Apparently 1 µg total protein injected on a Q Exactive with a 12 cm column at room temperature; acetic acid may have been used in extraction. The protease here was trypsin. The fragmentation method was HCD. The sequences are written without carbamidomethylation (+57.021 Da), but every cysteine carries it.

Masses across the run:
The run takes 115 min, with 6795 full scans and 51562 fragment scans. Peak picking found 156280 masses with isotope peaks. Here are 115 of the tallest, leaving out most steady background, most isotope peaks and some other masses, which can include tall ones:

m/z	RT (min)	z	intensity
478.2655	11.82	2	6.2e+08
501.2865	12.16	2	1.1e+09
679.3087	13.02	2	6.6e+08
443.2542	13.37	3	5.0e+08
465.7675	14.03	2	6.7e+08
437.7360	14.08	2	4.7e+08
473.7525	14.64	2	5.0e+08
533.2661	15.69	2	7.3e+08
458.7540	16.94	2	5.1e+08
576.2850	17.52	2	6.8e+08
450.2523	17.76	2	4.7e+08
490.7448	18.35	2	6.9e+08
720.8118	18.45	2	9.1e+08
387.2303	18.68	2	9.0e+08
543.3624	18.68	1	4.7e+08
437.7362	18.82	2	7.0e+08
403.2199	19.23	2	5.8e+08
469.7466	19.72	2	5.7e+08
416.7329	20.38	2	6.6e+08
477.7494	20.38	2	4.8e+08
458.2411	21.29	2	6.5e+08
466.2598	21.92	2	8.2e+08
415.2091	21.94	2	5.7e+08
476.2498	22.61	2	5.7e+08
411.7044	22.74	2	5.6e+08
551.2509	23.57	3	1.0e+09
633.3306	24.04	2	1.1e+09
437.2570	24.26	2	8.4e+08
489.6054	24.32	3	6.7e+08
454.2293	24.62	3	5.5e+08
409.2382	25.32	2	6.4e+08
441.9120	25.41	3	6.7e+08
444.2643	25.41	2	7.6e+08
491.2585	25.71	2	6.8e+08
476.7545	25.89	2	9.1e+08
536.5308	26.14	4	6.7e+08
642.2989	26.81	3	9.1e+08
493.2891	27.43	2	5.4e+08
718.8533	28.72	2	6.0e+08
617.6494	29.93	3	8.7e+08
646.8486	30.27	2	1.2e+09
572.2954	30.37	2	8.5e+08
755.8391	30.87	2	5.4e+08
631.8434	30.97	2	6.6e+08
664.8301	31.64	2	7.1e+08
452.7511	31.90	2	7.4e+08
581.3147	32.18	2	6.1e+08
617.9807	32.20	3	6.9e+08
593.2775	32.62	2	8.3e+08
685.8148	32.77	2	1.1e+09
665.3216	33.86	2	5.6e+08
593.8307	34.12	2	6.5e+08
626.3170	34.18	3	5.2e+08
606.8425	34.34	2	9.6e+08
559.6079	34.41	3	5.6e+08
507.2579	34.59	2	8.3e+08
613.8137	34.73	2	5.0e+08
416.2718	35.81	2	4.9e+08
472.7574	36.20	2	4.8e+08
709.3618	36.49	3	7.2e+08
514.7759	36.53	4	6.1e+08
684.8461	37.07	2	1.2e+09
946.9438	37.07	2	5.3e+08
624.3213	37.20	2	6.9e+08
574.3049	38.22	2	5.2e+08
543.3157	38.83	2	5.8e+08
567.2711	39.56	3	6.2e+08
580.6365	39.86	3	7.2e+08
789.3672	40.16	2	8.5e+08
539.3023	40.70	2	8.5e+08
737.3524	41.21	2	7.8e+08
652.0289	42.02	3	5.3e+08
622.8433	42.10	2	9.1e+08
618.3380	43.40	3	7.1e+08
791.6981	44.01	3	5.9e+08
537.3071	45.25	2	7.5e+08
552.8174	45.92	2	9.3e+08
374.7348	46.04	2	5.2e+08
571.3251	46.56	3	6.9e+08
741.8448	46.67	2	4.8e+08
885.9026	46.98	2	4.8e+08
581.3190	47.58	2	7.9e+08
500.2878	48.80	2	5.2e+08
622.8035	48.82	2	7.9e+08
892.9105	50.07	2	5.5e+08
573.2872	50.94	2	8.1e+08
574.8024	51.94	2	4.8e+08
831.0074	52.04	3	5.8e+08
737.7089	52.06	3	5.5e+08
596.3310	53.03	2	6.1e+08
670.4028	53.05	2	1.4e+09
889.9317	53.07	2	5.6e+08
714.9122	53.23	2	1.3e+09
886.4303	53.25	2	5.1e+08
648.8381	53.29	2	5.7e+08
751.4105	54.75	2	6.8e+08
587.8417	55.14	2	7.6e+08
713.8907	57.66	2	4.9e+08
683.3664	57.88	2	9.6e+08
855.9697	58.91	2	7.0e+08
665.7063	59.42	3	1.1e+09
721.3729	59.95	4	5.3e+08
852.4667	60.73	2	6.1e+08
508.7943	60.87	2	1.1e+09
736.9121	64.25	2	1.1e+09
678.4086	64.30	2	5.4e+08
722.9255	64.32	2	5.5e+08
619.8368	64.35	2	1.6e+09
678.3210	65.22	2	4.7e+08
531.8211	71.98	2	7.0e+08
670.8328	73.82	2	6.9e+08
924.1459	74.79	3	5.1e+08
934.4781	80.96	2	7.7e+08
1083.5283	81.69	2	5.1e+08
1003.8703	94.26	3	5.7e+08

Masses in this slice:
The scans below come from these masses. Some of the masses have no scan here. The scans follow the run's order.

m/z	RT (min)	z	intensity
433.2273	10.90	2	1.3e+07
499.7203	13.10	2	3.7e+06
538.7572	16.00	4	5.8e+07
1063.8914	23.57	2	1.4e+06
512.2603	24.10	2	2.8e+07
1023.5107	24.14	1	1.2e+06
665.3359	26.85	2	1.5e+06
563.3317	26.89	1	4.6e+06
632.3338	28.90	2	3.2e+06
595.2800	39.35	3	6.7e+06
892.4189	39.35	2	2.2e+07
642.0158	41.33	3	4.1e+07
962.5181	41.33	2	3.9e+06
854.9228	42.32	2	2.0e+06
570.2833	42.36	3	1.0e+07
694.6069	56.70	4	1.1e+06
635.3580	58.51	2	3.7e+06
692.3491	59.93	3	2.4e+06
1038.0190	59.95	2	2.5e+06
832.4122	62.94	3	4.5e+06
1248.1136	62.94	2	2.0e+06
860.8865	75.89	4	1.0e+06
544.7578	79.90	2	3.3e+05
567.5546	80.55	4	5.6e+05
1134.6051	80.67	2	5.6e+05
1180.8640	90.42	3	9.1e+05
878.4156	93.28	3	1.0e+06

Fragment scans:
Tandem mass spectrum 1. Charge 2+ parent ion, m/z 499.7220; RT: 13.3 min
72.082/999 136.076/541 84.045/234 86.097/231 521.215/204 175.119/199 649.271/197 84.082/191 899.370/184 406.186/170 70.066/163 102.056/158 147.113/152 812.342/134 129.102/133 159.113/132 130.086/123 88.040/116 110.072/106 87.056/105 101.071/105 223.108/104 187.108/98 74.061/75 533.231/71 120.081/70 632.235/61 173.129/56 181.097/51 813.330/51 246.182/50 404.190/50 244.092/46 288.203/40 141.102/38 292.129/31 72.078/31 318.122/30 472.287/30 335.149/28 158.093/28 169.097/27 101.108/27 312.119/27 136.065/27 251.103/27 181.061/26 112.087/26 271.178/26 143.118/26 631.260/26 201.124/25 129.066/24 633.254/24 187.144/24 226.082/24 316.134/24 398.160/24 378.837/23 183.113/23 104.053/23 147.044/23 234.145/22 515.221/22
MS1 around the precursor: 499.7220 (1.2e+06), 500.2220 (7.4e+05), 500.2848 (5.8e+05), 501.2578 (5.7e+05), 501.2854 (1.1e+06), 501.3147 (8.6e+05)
Peak annotations:
  72.082 imm(V)
  136.076 imm(Y)
  84.045 imm(Q-NH3)
  521.215 y4+
  175.119 y1+
  649.271 y5+
  899.370 y7+
  406.186 y3+
  812.342 y6+
  159.113 a2+
  88.040 imm(D)
  101.071 imm(Q)
  223.108 int(SY-CO)
  187.108 b2+
  244.092 int(QD)
  292.129 int(YQ)
  318.122 y2-NH3+
  335.149 y2+
  158.093 y1-NH3+
  169.097 b2-H2O+
  251.103 int(SY)
  112.087 imm(R-NH3)
  631.260 y5-H2O+
  316.134 y5-H2O++
  398.160 y6-NH3++
Peptide: VSYQDACR
Confidence in the match: 99%
Other contenders: nothing close

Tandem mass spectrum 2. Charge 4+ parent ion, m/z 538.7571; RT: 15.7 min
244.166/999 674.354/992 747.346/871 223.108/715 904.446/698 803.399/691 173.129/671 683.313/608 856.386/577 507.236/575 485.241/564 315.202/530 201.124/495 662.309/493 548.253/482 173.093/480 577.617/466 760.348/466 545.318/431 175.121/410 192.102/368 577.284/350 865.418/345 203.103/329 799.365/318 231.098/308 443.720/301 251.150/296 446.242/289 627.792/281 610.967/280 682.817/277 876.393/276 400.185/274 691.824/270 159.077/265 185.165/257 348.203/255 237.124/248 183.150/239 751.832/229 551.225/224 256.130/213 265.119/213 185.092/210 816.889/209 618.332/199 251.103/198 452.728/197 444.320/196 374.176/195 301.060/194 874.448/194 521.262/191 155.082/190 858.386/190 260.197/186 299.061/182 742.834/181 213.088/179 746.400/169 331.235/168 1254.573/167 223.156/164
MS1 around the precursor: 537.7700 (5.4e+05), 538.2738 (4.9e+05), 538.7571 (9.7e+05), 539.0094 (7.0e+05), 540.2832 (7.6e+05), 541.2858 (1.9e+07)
Peak annotations:
  683.313 y12-NH3++
  856.386 y7+
  507.236 y13+++
  485.241 b9++
  662.309 y5+
  548.253 y4+
  577.617 y15+++ isotope
  760.348 y13++
  175.121 y1+
  577.284 y15+++
  865.418 y15++
  799.365 y6+
  627.792 y11++
  610.967 y16+++
  400.185 y6++
  691.824 y12++
  159.077 b2+
  348.203 int(PLH)
  751.832 y13-NH3++
  816.889 y14++
  618.332 int(PLHQAA)
  1254.573 y11+
Peptide: ASYTPLHQAAQQGHNNCVR
Confidence in the match: 99%
Other contenders: nothing close

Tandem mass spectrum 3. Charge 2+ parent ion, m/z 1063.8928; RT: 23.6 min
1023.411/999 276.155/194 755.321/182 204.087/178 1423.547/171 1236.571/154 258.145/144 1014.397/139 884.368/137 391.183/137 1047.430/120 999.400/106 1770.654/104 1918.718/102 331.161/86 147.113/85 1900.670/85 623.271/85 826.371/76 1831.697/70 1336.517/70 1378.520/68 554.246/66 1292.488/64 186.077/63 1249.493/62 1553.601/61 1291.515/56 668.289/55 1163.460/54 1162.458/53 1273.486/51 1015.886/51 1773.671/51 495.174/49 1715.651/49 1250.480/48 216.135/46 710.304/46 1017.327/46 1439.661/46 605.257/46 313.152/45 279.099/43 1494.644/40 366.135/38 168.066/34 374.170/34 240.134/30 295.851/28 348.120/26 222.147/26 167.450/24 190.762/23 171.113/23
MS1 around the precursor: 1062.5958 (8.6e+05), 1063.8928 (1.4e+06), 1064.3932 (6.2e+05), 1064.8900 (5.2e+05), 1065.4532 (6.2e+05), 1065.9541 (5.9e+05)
Peak annotations: no assignments
Peptide: unassigned

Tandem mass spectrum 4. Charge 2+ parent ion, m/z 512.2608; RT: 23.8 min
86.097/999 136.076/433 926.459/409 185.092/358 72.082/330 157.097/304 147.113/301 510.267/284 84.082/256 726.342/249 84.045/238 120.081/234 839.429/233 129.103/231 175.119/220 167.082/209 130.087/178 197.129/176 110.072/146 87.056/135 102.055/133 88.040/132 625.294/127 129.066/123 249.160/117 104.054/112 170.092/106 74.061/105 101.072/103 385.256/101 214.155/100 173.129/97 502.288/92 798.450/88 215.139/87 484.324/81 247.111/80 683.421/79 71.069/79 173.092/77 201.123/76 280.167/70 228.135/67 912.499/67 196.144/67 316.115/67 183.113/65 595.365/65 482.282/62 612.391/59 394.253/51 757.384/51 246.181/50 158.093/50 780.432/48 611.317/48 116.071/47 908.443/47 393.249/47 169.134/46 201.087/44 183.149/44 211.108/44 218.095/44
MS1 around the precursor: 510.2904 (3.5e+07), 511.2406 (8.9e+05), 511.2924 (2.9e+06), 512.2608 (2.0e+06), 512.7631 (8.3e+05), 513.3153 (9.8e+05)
Peak annotations:
  86.097 imm(L/I)
  136.076 imm(Y)
  926.459 y8+
  185.092 b2+
  157.097 a2+
  510.267 y4+
  726.342 y6+
  839.429 y7+
  175.119 y1+
  167.082 b2-H2O+
  197.129 int(LT-H2O)
  88.040 imm(D)
  625.294 y5+
  74.061 imm(T)
  173.129 int(SL-CO)
  215.139 int(LT)
  173.092 int(AT)
  201.123 int(SL)
  280.167 b3-H2O+
  183.113 int(SL-H2O)
  158.093 y1-NH3+
  908.443 y8-H2O+
Peptide: PSLTDATYR
Confidence in the match: 99%
Other contenders: nothing close

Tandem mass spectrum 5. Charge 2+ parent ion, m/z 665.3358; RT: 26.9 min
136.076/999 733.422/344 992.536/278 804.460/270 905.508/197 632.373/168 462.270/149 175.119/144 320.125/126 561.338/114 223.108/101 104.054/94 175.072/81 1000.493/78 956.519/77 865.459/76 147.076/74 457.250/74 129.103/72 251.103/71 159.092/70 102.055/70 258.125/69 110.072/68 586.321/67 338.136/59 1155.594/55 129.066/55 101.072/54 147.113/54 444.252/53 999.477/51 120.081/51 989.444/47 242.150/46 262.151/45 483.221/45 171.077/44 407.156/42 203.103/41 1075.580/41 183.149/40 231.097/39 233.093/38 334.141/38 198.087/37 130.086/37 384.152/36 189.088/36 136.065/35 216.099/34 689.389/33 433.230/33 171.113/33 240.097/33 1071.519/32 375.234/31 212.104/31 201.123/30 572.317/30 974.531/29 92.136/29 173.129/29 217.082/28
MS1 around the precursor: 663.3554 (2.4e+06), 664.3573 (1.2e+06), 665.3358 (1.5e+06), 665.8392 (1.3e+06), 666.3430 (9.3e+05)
Peak annotations:
  136.076 imm(Y)
  733.422 y7+
  992.536 y10+
  804.460 y8+
  905.508 y9+
  632.373 y6+
  462.270 y4+
  175.119 y1+
  320.125 b3-H2O+
  561.338 y5+
  223.108 int(SY-CO)
  175.072 b2+
  147.076 a2+
  251.103 int(SY)
  338.136 b3+
  1155.594 y11+
  444.252 y4-H2O+
  262.151 y2+
  171.077 int(ST-H2O)
  407.156 b4-H2O+
  233.093 int(SY-H2O)
  189.088 int(ST)
  171.113 int(AV)
  375.234 y3+
  201.123 int(SI)
  974.531 y10-H2O+
  173.129 int(SI-CO)
Peptide: SSYSTATAVSISR
Confidence in the match: 99%
Other contenders: nothing close

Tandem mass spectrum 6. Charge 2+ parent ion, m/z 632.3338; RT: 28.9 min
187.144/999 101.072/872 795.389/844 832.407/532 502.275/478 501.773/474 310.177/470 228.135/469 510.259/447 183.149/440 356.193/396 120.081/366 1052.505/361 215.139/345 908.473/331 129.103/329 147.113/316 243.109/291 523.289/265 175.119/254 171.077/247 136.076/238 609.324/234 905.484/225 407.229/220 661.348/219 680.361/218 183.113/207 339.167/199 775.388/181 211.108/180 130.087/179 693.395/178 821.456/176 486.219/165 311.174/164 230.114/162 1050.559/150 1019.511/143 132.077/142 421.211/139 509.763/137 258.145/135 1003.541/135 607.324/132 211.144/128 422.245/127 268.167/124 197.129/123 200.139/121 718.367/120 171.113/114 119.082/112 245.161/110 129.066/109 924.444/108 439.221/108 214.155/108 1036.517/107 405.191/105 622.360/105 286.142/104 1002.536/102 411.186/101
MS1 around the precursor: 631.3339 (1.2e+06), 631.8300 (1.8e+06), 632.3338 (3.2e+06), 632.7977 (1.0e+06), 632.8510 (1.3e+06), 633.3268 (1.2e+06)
Peak annotations:
  101.072 imm(Q)
  228.135 b2+
  510.259 y8-NH3++
  356.193 b3+
  908.473 y7+
  129.103 y1-H2O+
  147.113 y1+
  136.076 imm(Y)
  680.361 y5+
  339.167 b3-NH3+
  211.108 b2-NH3+
  130.087 y1-NH3+
  1019.511 y8-NH3+
  509.763 y8-H2O++
  200.139 a2+
Peptide: NLQVEYEQLK
Confidence in the match: 70%
Other contenders: nothing close
Further peaks fit a co-eluting peptide: TLTQQAVTFQK, 2+, precursor 632.85. Ions: b2+ 215.139, y4+ 523.289, y5+ 622.360, y6+ 693.395, y7+ 821.456, y9+ 1050.559

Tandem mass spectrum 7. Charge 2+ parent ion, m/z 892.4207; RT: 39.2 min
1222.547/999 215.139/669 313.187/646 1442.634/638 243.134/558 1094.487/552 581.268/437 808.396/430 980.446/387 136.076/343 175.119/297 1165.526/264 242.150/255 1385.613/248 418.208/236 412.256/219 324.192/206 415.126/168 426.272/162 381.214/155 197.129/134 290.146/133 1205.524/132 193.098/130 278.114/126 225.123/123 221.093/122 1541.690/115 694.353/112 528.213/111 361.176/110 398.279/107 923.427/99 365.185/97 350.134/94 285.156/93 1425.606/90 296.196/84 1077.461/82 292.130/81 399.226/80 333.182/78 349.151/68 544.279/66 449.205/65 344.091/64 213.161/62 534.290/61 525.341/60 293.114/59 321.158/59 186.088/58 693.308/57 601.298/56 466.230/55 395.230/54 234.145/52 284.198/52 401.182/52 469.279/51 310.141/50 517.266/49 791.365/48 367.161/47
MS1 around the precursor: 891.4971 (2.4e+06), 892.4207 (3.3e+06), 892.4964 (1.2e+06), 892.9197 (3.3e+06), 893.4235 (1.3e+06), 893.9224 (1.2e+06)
Peak annotations:
  1222.547 y11+
  215.139 a2+
  1442.634 y13+
  243.134 b2+
  1094.487 y9+
  581.268 y4+
  808.396 y6+
  980.446 y8+
  136.076 imm(Y)
  175.119 y1+
  1165.526 y10+
  1385.613 y12+
  418.208 y3+
  324.192 b3-H2O+
  381.214 b4-H2O+
  290.146 y2+
  1205.524 y11-NH3+
  193.098 int(GY-CO)
  278.114 int(GYG)
  225.123 b2-H2O+
  221.093 int(GY)
  1541.690 y14+
  694.353 y5+
  923.427 y7+
  1425.606 y13-NH3+
  1077.461 y9-NH3+
  292.130 int(YQ)
  399.226 b4+
  349.151 int(GYGA)
  544.279 b5-H2O+
  213.161 int(LV)
  186.088 int(AN)
  693.308 y12++
  601.298 b6-H2O+
  401.182 y3-NH3+
  791.365 y6-NH3+
Peptide: ELVGYGANGDNIYQDR
Confidence in the match: 99%
Other contenders: nothing close

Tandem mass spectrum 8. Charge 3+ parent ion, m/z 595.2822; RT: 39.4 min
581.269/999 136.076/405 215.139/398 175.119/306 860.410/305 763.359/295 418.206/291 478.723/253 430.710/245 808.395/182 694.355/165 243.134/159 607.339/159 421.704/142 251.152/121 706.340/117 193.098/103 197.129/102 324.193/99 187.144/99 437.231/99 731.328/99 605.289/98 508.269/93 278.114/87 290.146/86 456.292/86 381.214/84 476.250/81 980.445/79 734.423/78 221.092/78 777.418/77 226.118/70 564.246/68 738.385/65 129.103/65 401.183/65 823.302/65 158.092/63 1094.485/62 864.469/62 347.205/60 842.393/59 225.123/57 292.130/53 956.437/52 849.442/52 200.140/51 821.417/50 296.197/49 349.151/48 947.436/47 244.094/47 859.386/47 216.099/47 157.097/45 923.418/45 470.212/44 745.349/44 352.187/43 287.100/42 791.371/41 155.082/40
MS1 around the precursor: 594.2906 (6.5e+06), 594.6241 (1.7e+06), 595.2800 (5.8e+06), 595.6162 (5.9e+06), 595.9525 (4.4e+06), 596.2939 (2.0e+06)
The same neutral mass as scan 7, at another charge and at about the same time. The peaks in common include that scan's y2+, y3+, y4+, y5+, y6+, y7+, y8+ and y9+.
Peak annotations:
  581.269 y4+
  136.076 imm(Y)
  215.139 a2+
  175.119 y1+
  418.206 y3+
  808.395 y6+
  694.355 y5+
  243.134 b2+
  193.098 int(GY-CO)
  324.193 b3-H2O+
  278.114 int(GYG)
  290.146 y2+
  381.214 b4-H2O+
  980.445 y8+
  221.092 int(GY)
  564.246 y4-NH3+
  129.103 int(VG-CO)
  401.183 y3-NH3+
  158.092 y1-NH3+
  1094.485 y9+
  225.123 b2-H2O+
  292.130 int(YQ)
  349.151 int(GYGA)
  244.094 int(QD)
  216.099 int(QD-CO)
  157.097 int(VG)
  923.418 y7+
  287.100 int(NGD)
  791.371 y6-NH3+
Peptide: ELVGYGANGDNIYQDR
Confidence in the match: 99%
Other contenders: nothing close

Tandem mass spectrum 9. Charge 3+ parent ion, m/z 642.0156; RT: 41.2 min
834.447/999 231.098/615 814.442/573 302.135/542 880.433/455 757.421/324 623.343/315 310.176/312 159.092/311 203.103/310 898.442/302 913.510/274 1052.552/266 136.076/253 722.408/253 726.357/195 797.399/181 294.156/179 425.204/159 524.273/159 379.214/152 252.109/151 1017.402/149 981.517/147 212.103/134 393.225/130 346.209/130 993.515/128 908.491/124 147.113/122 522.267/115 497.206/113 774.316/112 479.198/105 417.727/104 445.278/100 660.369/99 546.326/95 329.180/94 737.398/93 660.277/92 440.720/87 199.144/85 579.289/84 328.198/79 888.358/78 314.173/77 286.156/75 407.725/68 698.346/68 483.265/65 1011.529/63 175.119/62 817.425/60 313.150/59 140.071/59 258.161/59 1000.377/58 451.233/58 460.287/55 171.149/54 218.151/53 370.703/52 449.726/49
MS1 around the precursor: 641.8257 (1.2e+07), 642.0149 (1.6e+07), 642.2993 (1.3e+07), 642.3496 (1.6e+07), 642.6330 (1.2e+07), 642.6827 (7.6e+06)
Peak annotations:
  814.442 y8+
  880.433 b9-H2O+
  757.421 y7+
  898.442 b9+
  913.510 y9+
  726.357 b7+
  797.399 b8+
  294.156 b3+
  379.214 y7++
  393.225 b4+
  346.209 y3+
  993.515 b10-H2O+
  147.113 y1+
  522.267 b5+
  445.278 y4+
  660.369 y6+
  546.326 y5+
  329.180 y3-NH3+
  440.720 b9-H2O++
  579.289 b6+
  328.198 y3-H2O+
  407.725 y8++
  1011.529 b10+
  313.150 int(PNT)
  218.151 y2+
  370.703 y7-NH3++
  449.726 b9++
Peptide: VGHVEGFATIVGPNTVQAK
Confidence in the match: 99%
Other contenders: nothing close
Further peaks fit a co-eluting peptide: TEAFPNYALTR, 2+, precursor 641.82. Ions: y1+ 175.119, b2+ 231.098, b3+ 302.135, y4+ 460.287, y6+ 737.398, y7+ 834.447, y8+ 981.517, y9+ 1052.552

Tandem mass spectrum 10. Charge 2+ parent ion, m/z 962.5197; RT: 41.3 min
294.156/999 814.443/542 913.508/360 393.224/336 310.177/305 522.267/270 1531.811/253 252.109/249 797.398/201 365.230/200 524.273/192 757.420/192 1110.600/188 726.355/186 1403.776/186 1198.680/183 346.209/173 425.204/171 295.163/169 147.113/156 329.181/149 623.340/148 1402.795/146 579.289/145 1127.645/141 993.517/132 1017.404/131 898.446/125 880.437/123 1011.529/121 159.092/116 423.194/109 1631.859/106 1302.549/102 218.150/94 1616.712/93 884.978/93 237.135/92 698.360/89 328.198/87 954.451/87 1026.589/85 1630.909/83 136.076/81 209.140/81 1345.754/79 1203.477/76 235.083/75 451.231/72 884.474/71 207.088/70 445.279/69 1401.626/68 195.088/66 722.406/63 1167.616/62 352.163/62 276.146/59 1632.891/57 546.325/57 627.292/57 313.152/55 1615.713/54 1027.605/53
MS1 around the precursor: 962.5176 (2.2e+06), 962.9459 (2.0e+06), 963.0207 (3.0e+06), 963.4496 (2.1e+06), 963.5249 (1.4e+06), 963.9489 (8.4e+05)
Same neutral mass as scan 9, in a different charge state and at about the same time. Recurring here: scan 9's y1+, y2+, y3+, y4+, y5+, y7+, y8+ and y9+.
Peak annotations:
  294.156 b3+
  814.443 y8+
  913.508 y9+
  393.224 b4+
  522.267 b5+
  1531.811 y15+
  797.398 b8+
  365.230 a4+
  757.420 y7+
  1110.600 b11+
  726.355 b7+
  1198.680 y12+
  346.209 y3+
  147.113 y1+
  329.181 y3-NH3+
  579.289 b6+
  1127.645 y11+
  993.517 b10-H2O+
  898.446 b9+
  880.437 b9-H2O+
  1011.529 b10+
  218.150 y2+
  884.978 y17++ isotope
  237.135 int(HV)
  698.360 a7+
  328.198 y3-H2O+
  1026.589 y10+
  209.140 int(HV-CO)
  1345.754 y13+
  884.474 y17++
  445.279 y4+
  195.088 int(GH)
  1167.616 b12+
  276.146 b3-H2O+
  546.325 y5+
  313.152 int(PNT)
Peptide: VGHVEGFATIVGPNTVQAK
Confidence in the match: 99%
Other contenders: nothing close
Further peaks fit a co-eluting peptide: HNSGTYNNEWVVVDYK, 2+, precursor 962.95. Ions: b2+ 252.109, y2+ 310.177, y3+ 425.204, y4+ 524.273, y5+ 623.340, y6+ 722.406, b9+ 1017.404, b10+ 1203.477, b11+ 1302.549, b12+ 1401.626, b14+ 1615.713

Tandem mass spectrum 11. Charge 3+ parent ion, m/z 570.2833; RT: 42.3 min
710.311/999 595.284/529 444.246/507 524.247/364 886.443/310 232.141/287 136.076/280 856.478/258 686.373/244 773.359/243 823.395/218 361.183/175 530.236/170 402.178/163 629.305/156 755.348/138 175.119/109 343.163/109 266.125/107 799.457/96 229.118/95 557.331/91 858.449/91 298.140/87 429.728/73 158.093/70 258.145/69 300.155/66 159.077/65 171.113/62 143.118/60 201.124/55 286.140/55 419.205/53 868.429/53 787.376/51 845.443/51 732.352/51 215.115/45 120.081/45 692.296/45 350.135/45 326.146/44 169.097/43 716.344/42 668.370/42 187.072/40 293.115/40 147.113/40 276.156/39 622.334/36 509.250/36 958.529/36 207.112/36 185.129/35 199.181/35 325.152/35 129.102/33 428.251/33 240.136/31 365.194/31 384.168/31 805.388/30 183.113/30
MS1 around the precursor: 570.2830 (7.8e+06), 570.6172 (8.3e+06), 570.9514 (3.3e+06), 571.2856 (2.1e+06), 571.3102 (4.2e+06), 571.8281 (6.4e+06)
Peak annotations:
  710.311 y6+
  595.284 y5+
  524.247 y4+
  886.443 b8+
  232.141 y2+
  136.076 imm(Y)
  773.359 b7+
  823.395 y7+
  361.183 y3+
  530.236 b4+
  402.178 b3+
  629.305 b5+
  755.348 b7-H2O+
  175.119 y1+
  266.125 int(HQ)
  229.118 int(ID)
  858.449 a8+
  158.093 y1-NH3+
  258.145 int(SGL)
  300.155 int(IDA)
  159.077 int(DA-CO)
  171.113 int(GL)
  143.118 int(GL-CO)
  201.124 int(ID-CO)
  868.429 b8-H2O+
  215.115 y2-NH3+
  692.296 y6-H2O+
  350.135 int(DAY)
  716.344 b6+
  187.072 int(DA)
  293.115 int(YE)
  240.136 int(SGL-H2O)
  365.194 int(HQV)
  384.168 b3-H2O+
  805.388 y7-H2O+
Peptide: TYHQVSGLIDAYEGR
Confidence in the match: 99%
Other contenders: nothing close

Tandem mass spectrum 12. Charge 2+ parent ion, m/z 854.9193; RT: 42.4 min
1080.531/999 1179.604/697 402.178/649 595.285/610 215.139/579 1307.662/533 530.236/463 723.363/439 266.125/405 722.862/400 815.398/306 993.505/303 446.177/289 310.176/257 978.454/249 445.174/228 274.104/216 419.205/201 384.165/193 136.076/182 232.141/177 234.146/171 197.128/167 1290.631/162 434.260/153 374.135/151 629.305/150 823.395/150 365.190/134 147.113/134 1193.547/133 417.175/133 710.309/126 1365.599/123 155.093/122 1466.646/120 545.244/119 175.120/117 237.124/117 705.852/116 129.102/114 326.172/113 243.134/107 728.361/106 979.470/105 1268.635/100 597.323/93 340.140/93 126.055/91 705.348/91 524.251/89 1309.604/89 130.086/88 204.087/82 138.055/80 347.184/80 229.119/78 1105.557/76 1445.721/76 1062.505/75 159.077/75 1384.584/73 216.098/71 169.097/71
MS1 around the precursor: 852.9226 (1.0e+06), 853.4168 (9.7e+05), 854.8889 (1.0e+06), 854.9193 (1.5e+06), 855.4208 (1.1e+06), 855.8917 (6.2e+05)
Same neutral mass as scan 11, in a different charge state and at about the same time. The peaks in common include scan 11's b4+, b5+, y1+, y2+, y4+, y5+, y6+ and y7+.
Peak annotations:
  1080.531 y10+
  1179.604 y11+
  402.178 b3+
  595.285 y5+
  1307.662 y12+
  530.236 b4+
  723.363 y13++ isotope
  266.125 int(HQ)
  722.862 y13++
  993.505 y9+
  384.165 b3-H2O+
  136.076 imm(Y)
  232.141 y2+
  1290.631 y12-NH3+
  629.305 b5+
  823.395 y7+
  710.309 y6+
  175.120 y1+
  237.124 a2+
  524.251 y4+
  229.119 int(ID)
Peptide: TYHQVSGLIDAYEGR
Confidence in the match: 99%
Other contenders: nothing close

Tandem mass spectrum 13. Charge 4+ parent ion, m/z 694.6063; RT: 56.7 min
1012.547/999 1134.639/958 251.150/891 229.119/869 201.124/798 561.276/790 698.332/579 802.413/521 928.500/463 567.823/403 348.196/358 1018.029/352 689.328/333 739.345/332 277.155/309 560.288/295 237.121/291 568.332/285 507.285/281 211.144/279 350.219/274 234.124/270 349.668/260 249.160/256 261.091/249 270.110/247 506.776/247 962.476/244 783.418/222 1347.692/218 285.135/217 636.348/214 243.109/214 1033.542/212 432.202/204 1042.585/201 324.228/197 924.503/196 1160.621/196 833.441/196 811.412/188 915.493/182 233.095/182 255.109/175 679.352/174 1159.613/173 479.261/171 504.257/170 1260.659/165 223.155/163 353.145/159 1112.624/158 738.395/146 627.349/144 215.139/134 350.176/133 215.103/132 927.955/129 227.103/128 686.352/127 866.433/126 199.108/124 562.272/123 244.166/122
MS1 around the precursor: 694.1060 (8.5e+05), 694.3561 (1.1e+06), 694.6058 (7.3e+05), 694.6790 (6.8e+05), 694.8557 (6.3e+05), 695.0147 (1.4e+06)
Peak annotations:
  1134.639 y11+
  251.150 b2+
  561.276 y6+
  698.332 y7+
  567.823 y11++
  1018.029 y19++
  739.345 b6+
  350.219 b3+
  349.668 y7++
  270.110 int(PGD)
  783.418 y14++
  636.348 y12++
  243.109 int(GAN)
  432.202 int(FFH)
  324.228 int(PIL)
  924.503 y9+
  811.412 y8+
  479.261 b4+
  504.257 y5+
  223.155 a2+
  627.349 y12-H2O++
Peptide: IHVEMEPGDTVFFHPILIHGSGANR as its M+2 isotope
Confidence in the match: 99%
Other contenders: nothing close

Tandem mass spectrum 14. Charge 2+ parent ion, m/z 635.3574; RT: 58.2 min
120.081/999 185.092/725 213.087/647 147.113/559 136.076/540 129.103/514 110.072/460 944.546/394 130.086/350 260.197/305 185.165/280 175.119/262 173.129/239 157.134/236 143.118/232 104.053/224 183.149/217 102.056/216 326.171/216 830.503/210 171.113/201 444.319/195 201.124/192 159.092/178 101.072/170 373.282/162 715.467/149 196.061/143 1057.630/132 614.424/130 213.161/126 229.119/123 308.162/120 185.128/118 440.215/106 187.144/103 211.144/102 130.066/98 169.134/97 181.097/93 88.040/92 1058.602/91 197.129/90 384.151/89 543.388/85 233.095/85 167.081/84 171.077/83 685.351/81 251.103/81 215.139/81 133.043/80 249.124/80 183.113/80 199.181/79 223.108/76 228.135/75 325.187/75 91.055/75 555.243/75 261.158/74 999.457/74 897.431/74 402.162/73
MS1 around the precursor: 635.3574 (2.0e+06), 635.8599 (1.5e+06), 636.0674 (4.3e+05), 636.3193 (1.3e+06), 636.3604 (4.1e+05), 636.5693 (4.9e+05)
Peak annotations:
  185.092 a2+
  213.087 b2+
  147.113 y1+
  129.103 y1-H2O+
  944.546 y9+
  130.086 y1-NH3+
  260.197 y2+
  326.171 b3+
  830.503 y8+
  444.319 y4+
  373.282 y3+
  715.467 y7+
  1057.630 y10+
  614.424 y6+
  308.162 b3-H2O+
  440.215 b4+
  88.040 a1+
  543.388 y5+
  325.187 int(PLN)
  555.243 b5+
  897.431 b9+
  402.162 int(NDTA)
Peptide: DPLNDTAVALLK
Confidence in the match: 99%
Other contenders: nothing close

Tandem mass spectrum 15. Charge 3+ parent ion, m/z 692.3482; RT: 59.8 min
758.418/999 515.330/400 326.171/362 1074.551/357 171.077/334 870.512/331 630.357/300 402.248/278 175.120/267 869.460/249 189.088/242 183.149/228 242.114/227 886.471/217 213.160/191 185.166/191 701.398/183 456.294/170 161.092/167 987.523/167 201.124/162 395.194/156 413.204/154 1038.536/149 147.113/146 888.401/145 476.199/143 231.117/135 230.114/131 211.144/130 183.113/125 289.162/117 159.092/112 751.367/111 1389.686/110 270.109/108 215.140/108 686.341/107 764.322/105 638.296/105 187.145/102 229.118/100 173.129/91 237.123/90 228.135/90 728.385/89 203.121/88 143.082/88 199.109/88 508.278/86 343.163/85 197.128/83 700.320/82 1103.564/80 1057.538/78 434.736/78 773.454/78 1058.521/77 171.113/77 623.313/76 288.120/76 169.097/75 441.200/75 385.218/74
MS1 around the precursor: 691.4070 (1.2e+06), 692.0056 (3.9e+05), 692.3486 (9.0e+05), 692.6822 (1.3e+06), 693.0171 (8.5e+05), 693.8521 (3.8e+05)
Peak annotations:
  758.418 y7+
  515.330 y4+
  326.171 int(DPI)
  1074.551 y10+
  171.077 b2-H2O+
  630.357 y5+
  402.248 y3+
  175.120 y1+
  869.460 y8-NH3+
  189.088 b2+
  183.149 int(PI-CO)
  242.114 b3-H2O+
  886.471 y8+
  701.398 y6+
  161.092 a2+
  987.523 y9+
  201.124 int(SI)
  413.204 int(PIDS)
  888.401 b9+
  476.199 b5+
  230.114 int(TQ)
  211.144 int(PI)
  183.113 int(SI-H2O)
  289.162 y2+
  1389.686 y13+
  270.109 int(ATD-H2O)
  686.341 b7+
  229.118 int(ID)
  173.129 int(SI-CO)
  228.135 int(LN)
  343.163 b4-H2O+
  1057.538 y10-NH3+
  434.736 y8-H2O++
  288.120 int(ATD)
  441.200 int(DPID)
  385.218 y3-NH3+
Peptide: STATDPIDSISTQGADILNR
Confidence in the match: 99%
Other contenders: nothing close

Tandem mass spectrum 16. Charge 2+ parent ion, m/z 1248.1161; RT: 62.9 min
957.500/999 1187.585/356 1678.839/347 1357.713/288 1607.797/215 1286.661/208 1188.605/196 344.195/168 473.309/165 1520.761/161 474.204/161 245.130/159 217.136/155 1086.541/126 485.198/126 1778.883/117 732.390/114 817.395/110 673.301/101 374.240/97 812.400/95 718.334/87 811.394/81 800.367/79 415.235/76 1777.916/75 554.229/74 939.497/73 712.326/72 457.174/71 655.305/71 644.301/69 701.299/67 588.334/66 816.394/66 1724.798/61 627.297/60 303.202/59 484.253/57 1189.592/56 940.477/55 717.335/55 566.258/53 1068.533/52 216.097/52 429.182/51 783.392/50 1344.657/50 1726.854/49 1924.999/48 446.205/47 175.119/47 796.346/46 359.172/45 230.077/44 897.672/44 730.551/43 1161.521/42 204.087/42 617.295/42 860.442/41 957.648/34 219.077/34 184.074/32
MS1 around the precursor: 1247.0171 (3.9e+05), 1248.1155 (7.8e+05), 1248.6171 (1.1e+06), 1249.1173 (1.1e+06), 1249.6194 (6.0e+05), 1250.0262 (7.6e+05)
Peak annotations:
  957.500 y11+
  1187.585 y13+
  1678.839 y18+
  1357.713 y15+
  1607.797 y17+
  1286.661 y14+
  344.195 int(PFV)
  473.309 y5+
  1520.761 y16+
  474.204 b4+
  245.130 b2+
  217.136 a2+
  1086.541 y12+
  485.198 int(PGAGSD)
  732.390 y8+
  817.395 b7+
  374.240 y4+
  718.334 b6+
  800.367 b7-NH3+
  415.235 int(PFVA)
  1777.916 y19+
  554.229 b5-NH3+
  939.497 y11-H2O+
  457.174 b4-NH3+
  701.299 b6-NH3+
  588.334 y6+
  303.202 y3+
  940.477 y11-NH3+
  1068.533 y22++
  216.097 int(AGS)
  1924.999 y20+
  446.205 a4+
  359.172 int(NPF)
  230.077 int(DN)
  860.442 y10+
Peptide: MIDNPFVASYAVTEPGAGSDVAGVK
Confidence in the match: 99%
Other contenders: nothing close

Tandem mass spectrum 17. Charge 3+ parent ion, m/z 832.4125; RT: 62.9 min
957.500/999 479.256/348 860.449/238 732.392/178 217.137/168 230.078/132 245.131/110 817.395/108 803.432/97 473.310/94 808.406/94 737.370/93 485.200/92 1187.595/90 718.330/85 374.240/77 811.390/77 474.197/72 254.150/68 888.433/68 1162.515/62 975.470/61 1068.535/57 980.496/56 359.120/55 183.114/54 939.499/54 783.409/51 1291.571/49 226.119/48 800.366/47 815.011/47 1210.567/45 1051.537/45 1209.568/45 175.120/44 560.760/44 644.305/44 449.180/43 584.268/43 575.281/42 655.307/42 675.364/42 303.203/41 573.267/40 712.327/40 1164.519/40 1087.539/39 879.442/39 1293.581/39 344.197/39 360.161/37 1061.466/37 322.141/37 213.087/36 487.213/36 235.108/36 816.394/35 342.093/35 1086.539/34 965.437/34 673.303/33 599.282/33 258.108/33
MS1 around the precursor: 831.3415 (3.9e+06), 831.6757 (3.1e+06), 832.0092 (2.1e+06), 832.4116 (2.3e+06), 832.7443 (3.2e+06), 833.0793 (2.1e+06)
The same neutral mass as scan 16, in a different charge state and at about the same time. Recurring here: scan 16's y4+, y5+, y8+, y10+, y11+, y12+, y13+ and y22++.
Peak annotations:
  957.500 y11+
  479.256 y11++
  860.449 y10+
  732.392 y8+
  217.137 a2+
  230.078 int(DN)
  245.131 b2+
  817.395 b7+
  803.432 y9+
  473.310 y5+
  485.200 int(PGAGSD)
  1187.595 y13+
  718.330 b6+
  374.240 y4+
  474.197 b4+
  888.433 b8+
  975.470 b9+
  1068.535 y22++
  939.499 y11-H2O+
  226.119 int(PGA)
  800.366 b7-NH3+
  1210.567 b11+ isotope
  1209.568 b11+
  675.364 y7+
  303.203 y3+
  1087.539 y12+ isotope
  344.197 int(PFV)
  360.161 b3+
  322.141 int(ASY)
  235.108 int(YA)
  1086.539 y12+
Peptide: MIDNPFVASYAVTEPGAGSDVAGVK
Confidence in the match: 99%
Other contenders: nothing close

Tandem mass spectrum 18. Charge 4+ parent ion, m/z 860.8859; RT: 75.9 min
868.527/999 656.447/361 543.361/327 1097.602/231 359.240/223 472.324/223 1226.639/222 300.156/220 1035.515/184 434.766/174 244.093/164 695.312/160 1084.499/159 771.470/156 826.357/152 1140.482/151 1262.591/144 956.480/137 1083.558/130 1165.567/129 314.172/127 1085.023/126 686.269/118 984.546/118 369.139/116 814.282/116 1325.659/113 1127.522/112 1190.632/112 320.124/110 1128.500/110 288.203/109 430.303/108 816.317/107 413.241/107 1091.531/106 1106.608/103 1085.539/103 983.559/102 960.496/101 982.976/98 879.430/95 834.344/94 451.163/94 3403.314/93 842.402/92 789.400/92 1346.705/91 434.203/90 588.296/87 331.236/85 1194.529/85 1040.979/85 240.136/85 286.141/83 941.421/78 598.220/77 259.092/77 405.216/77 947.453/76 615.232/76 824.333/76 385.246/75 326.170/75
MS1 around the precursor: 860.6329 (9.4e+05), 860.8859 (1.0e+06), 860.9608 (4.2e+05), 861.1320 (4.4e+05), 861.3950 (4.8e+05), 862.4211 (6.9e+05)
Peak annotations:
  868.527 y8+
  656.447 y6+
  543.361 y5+
  1097.602 y10+
  359.240 y3+
  472.324 y4+
  1226.639 y11+
  300.156 int(DLA)
  434.766 y8++
  244.093 b2+
  771.470 y7+
  686.269 b7+
  288.203 y2+
  816.317 b8-NH3+
  413.241 int(DLAL)
  983.559 y9+
  879.430 y16-H2O++
  451.163 int(FGMD)
  615.232 b6+
  326.170 int(PDL)
Peptide: NEDGQAAFGGGGNGMDNAFGMDVENDPDLALALR as its M+2 isotope
Confidence in the match: 75%
Other contenders: NEDGQAAFGGGGN[+0.9840]GMDNAFGMDVENDPDLALALR as its M+1 isotope - 10%
The 1 Da shift has two readings: isotope or deamidation.

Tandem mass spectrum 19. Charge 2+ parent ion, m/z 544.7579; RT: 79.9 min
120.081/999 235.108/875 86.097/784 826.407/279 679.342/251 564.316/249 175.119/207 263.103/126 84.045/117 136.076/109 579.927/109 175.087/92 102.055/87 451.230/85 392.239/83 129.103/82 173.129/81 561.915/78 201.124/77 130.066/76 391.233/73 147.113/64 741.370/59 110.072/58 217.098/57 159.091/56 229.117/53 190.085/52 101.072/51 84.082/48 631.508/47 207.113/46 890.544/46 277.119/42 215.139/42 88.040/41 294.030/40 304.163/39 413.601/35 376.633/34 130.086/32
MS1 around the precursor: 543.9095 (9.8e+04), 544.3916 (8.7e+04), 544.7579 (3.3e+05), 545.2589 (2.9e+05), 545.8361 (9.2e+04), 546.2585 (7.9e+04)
Peak annotations:
  120.081 imm(F)
  235.108 a2+
  86.097 imm(L/I)
  826.407 y6+
  679.342 y5+
  564.316 y4+
  175.119 y1+
  263.103 b2+
  84.045 imm(E-H2O)
  102.055 imm(E)
  451.230 y3+
  201.124 int(DL-CO)
  229.117 int(DL)
  277.119 int(FE)
  88.040 a1+
  304.163 y2+
Peptide: DFFDLFER
Confidence in the match: 99%
Other contenders: nothing close

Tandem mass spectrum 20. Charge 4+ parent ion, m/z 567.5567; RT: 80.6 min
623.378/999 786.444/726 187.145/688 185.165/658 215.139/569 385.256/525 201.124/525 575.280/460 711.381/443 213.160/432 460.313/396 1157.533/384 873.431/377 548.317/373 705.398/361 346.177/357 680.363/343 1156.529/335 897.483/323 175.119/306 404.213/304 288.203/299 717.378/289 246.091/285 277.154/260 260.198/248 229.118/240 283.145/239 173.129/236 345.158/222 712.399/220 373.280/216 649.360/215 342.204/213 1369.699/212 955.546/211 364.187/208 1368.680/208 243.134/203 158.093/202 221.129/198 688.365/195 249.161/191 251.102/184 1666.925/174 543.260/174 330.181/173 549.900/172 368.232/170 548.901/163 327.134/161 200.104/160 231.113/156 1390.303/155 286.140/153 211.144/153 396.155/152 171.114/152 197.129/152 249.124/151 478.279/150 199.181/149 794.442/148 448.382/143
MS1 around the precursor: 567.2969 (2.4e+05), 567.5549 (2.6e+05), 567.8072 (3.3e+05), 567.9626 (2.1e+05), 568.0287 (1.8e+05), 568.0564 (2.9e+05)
Peak annotations:
  623.378 y5+
  786.444 y6+
  187.145 y3++
  185.165 a2+
  213.160 b2+
  460.313 y4+
  346.177 int(YSL-H2O)
  260.198 y2+
  373.280 y3+
  342.204 b3+
  364.187 int(YSL)
  1368.680 b13+
  543.260 int(ELYH)
  286.140 int(GLD)
Peptide: IVELYHAGEAGLDLYYSLLK
Confidence in the match: 90%
Other contenders: nothing close

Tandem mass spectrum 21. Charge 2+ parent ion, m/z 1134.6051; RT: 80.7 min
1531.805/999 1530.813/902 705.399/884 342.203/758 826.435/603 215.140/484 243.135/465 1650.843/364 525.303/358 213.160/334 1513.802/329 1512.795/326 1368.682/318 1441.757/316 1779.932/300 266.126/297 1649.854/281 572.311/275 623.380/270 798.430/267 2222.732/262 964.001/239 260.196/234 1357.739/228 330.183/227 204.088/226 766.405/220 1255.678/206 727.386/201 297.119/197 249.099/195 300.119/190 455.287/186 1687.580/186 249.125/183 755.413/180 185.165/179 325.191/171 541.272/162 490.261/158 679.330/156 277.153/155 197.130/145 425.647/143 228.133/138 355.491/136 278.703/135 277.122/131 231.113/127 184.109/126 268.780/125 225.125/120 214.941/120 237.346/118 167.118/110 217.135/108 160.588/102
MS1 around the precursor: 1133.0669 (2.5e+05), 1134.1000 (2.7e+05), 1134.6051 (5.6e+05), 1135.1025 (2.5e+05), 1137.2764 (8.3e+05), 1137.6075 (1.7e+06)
Peak annotations:
  342.203 b3+
  213.160 b2+
  1513.802 y14+ isotope
  1512.795 y14+
  1368.682 b13+
  1441.757 y13+
  266.126 int(HAG)
  1649.854 y15+
  623.380 y5+
  260.196 y2+
  455.287 b4+
  755.413 b6+
  185.165 a2+
Peptide: IVELYHAGEAGLDLYYSLLK as its M+1 isotope
Confidence in the match: 99%
Other contenders: nothing close

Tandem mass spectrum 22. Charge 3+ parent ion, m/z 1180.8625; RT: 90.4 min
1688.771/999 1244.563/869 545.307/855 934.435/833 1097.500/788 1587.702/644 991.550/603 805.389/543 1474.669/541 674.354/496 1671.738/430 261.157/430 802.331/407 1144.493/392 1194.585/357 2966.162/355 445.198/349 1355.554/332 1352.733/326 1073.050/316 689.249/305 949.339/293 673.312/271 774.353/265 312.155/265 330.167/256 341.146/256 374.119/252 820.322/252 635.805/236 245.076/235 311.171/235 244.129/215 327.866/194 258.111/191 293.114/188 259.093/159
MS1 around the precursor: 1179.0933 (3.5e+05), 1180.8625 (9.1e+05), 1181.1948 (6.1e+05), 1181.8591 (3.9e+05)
Peak annotations:
  1688.771 y14+
  1244.563 y10+
  545.307 y5+
  934.435 y8+
  1097.500 y9+
  1587.702 y13+
  805.389 y7+
  674.354 y6+
  1671.738 y14-NH3+
  261.157 y2+
  1144.493 b10-H2O+
  445.198 int(SEVE)
  673.312 b6+
  312.155 b3-H2O+
  330.167 b3+
  374.119 int(EDE)
  245.076 int(ED)
  244.129 y2-NH3+
  293.114 int(YE)
  259.093 int(EE)
Peptide: ISEVEDEMQTFAEETITNTQFYEMEGNLNK
Confidence in the match: 90%
Other contenders: nothing close

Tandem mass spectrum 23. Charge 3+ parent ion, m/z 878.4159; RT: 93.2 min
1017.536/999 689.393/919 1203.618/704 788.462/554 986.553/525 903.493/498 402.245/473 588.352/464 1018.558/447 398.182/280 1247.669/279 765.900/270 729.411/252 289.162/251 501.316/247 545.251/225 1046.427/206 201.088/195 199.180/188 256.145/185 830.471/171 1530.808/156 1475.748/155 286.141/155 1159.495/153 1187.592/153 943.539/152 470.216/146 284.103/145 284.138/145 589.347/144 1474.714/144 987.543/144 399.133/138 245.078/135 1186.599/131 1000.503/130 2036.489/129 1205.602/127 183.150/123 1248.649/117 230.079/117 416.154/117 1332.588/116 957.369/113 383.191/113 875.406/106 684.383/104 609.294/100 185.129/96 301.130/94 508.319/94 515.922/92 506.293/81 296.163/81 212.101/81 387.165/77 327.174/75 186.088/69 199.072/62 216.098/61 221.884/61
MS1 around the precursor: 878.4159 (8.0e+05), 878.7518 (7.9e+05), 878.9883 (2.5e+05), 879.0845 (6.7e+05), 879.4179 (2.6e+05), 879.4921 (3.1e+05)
Peak annotations:
  1017.536 y9+
  689.393 y6+
  1203.618 y10+
  788.462 y7+
  903.493 y8+
  402.245 y3+
  588.352 y5+
  289.162 y2+
  501.316 y4+
  1046.427 b11+
  201.088 b2+
  286.141 int(LGD)
  1159.495 b12+
  1187.592 y10-NH3+ isotope
  1474.714 y13+
  245.078 int(DE)
  1186.599 y10-NH3+
  1000.503 y9-NH3+
  230.079 int(ND)
  416.154 int(WND)
  957.369 b10-H2O+
  185.129 int(AI)
  301.130 int(WN)
  296.163 b3-H2O+
Peptide: EAIDESGTDGALGDVWNDVTSVLNR
Confidence in the match: 99%
Other contenders: nothing close

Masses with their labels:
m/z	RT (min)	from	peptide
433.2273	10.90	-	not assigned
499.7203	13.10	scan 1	VSYQDACR
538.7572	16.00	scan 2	ASYTPLHQAAQQGHNNCVR
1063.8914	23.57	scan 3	not assigned
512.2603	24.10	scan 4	PSLTDATYR
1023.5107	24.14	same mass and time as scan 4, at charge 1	PSLTDATYR
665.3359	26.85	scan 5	SSYSTATAVSISR
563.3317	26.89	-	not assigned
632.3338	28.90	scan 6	NLQVEYEQLK (uncertain)
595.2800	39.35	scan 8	ELVGYGANGDNIYQDR
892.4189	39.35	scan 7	ELVGYGANGDNIYQDR
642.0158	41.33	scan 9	VGHVEGFATIVGPNTVQAK
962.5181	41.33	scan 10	VGHVEGFATIVGPNTVQAK
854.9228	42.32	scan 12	TYHQVSGLIDAYEGR
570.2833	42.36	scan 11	TYHQVSGLIDAYEGR
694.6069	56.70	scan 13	IHVEMEPGDTVFFHPILIHGSGANR as its M+2 isotope
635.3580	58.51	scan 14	DPLNDTAVALLK
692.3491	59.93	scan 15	STATDPIDSISTQGADILNR
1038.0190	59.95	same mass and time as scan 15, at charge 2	STATDPIDSISTQGADILNR
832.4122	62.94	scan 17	MIDNPFVASYAVTEPGAGSDVAGVK
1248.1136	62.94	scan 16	MIDNPFVASYAVTEPGAGSDVAGVK
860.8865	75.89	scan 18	NEDGQAAFGGGGNGMDNAFGMDVENDPDLALALR as its M+2 isotope (uncertain)
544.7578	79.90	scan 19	DFFDLFER
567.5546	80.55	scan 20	IVELYHAGEAGLDLYYSLLK
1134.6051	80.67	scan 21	IVELYHAGEAGLDLYYSLLK as its M+1 isotope
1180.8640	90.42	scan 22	ISEVEDEMQTFAEETITNTQFYEMEGNLNK
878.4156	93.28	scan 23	EAIDESGTDGALGDVWNDVTSVLNR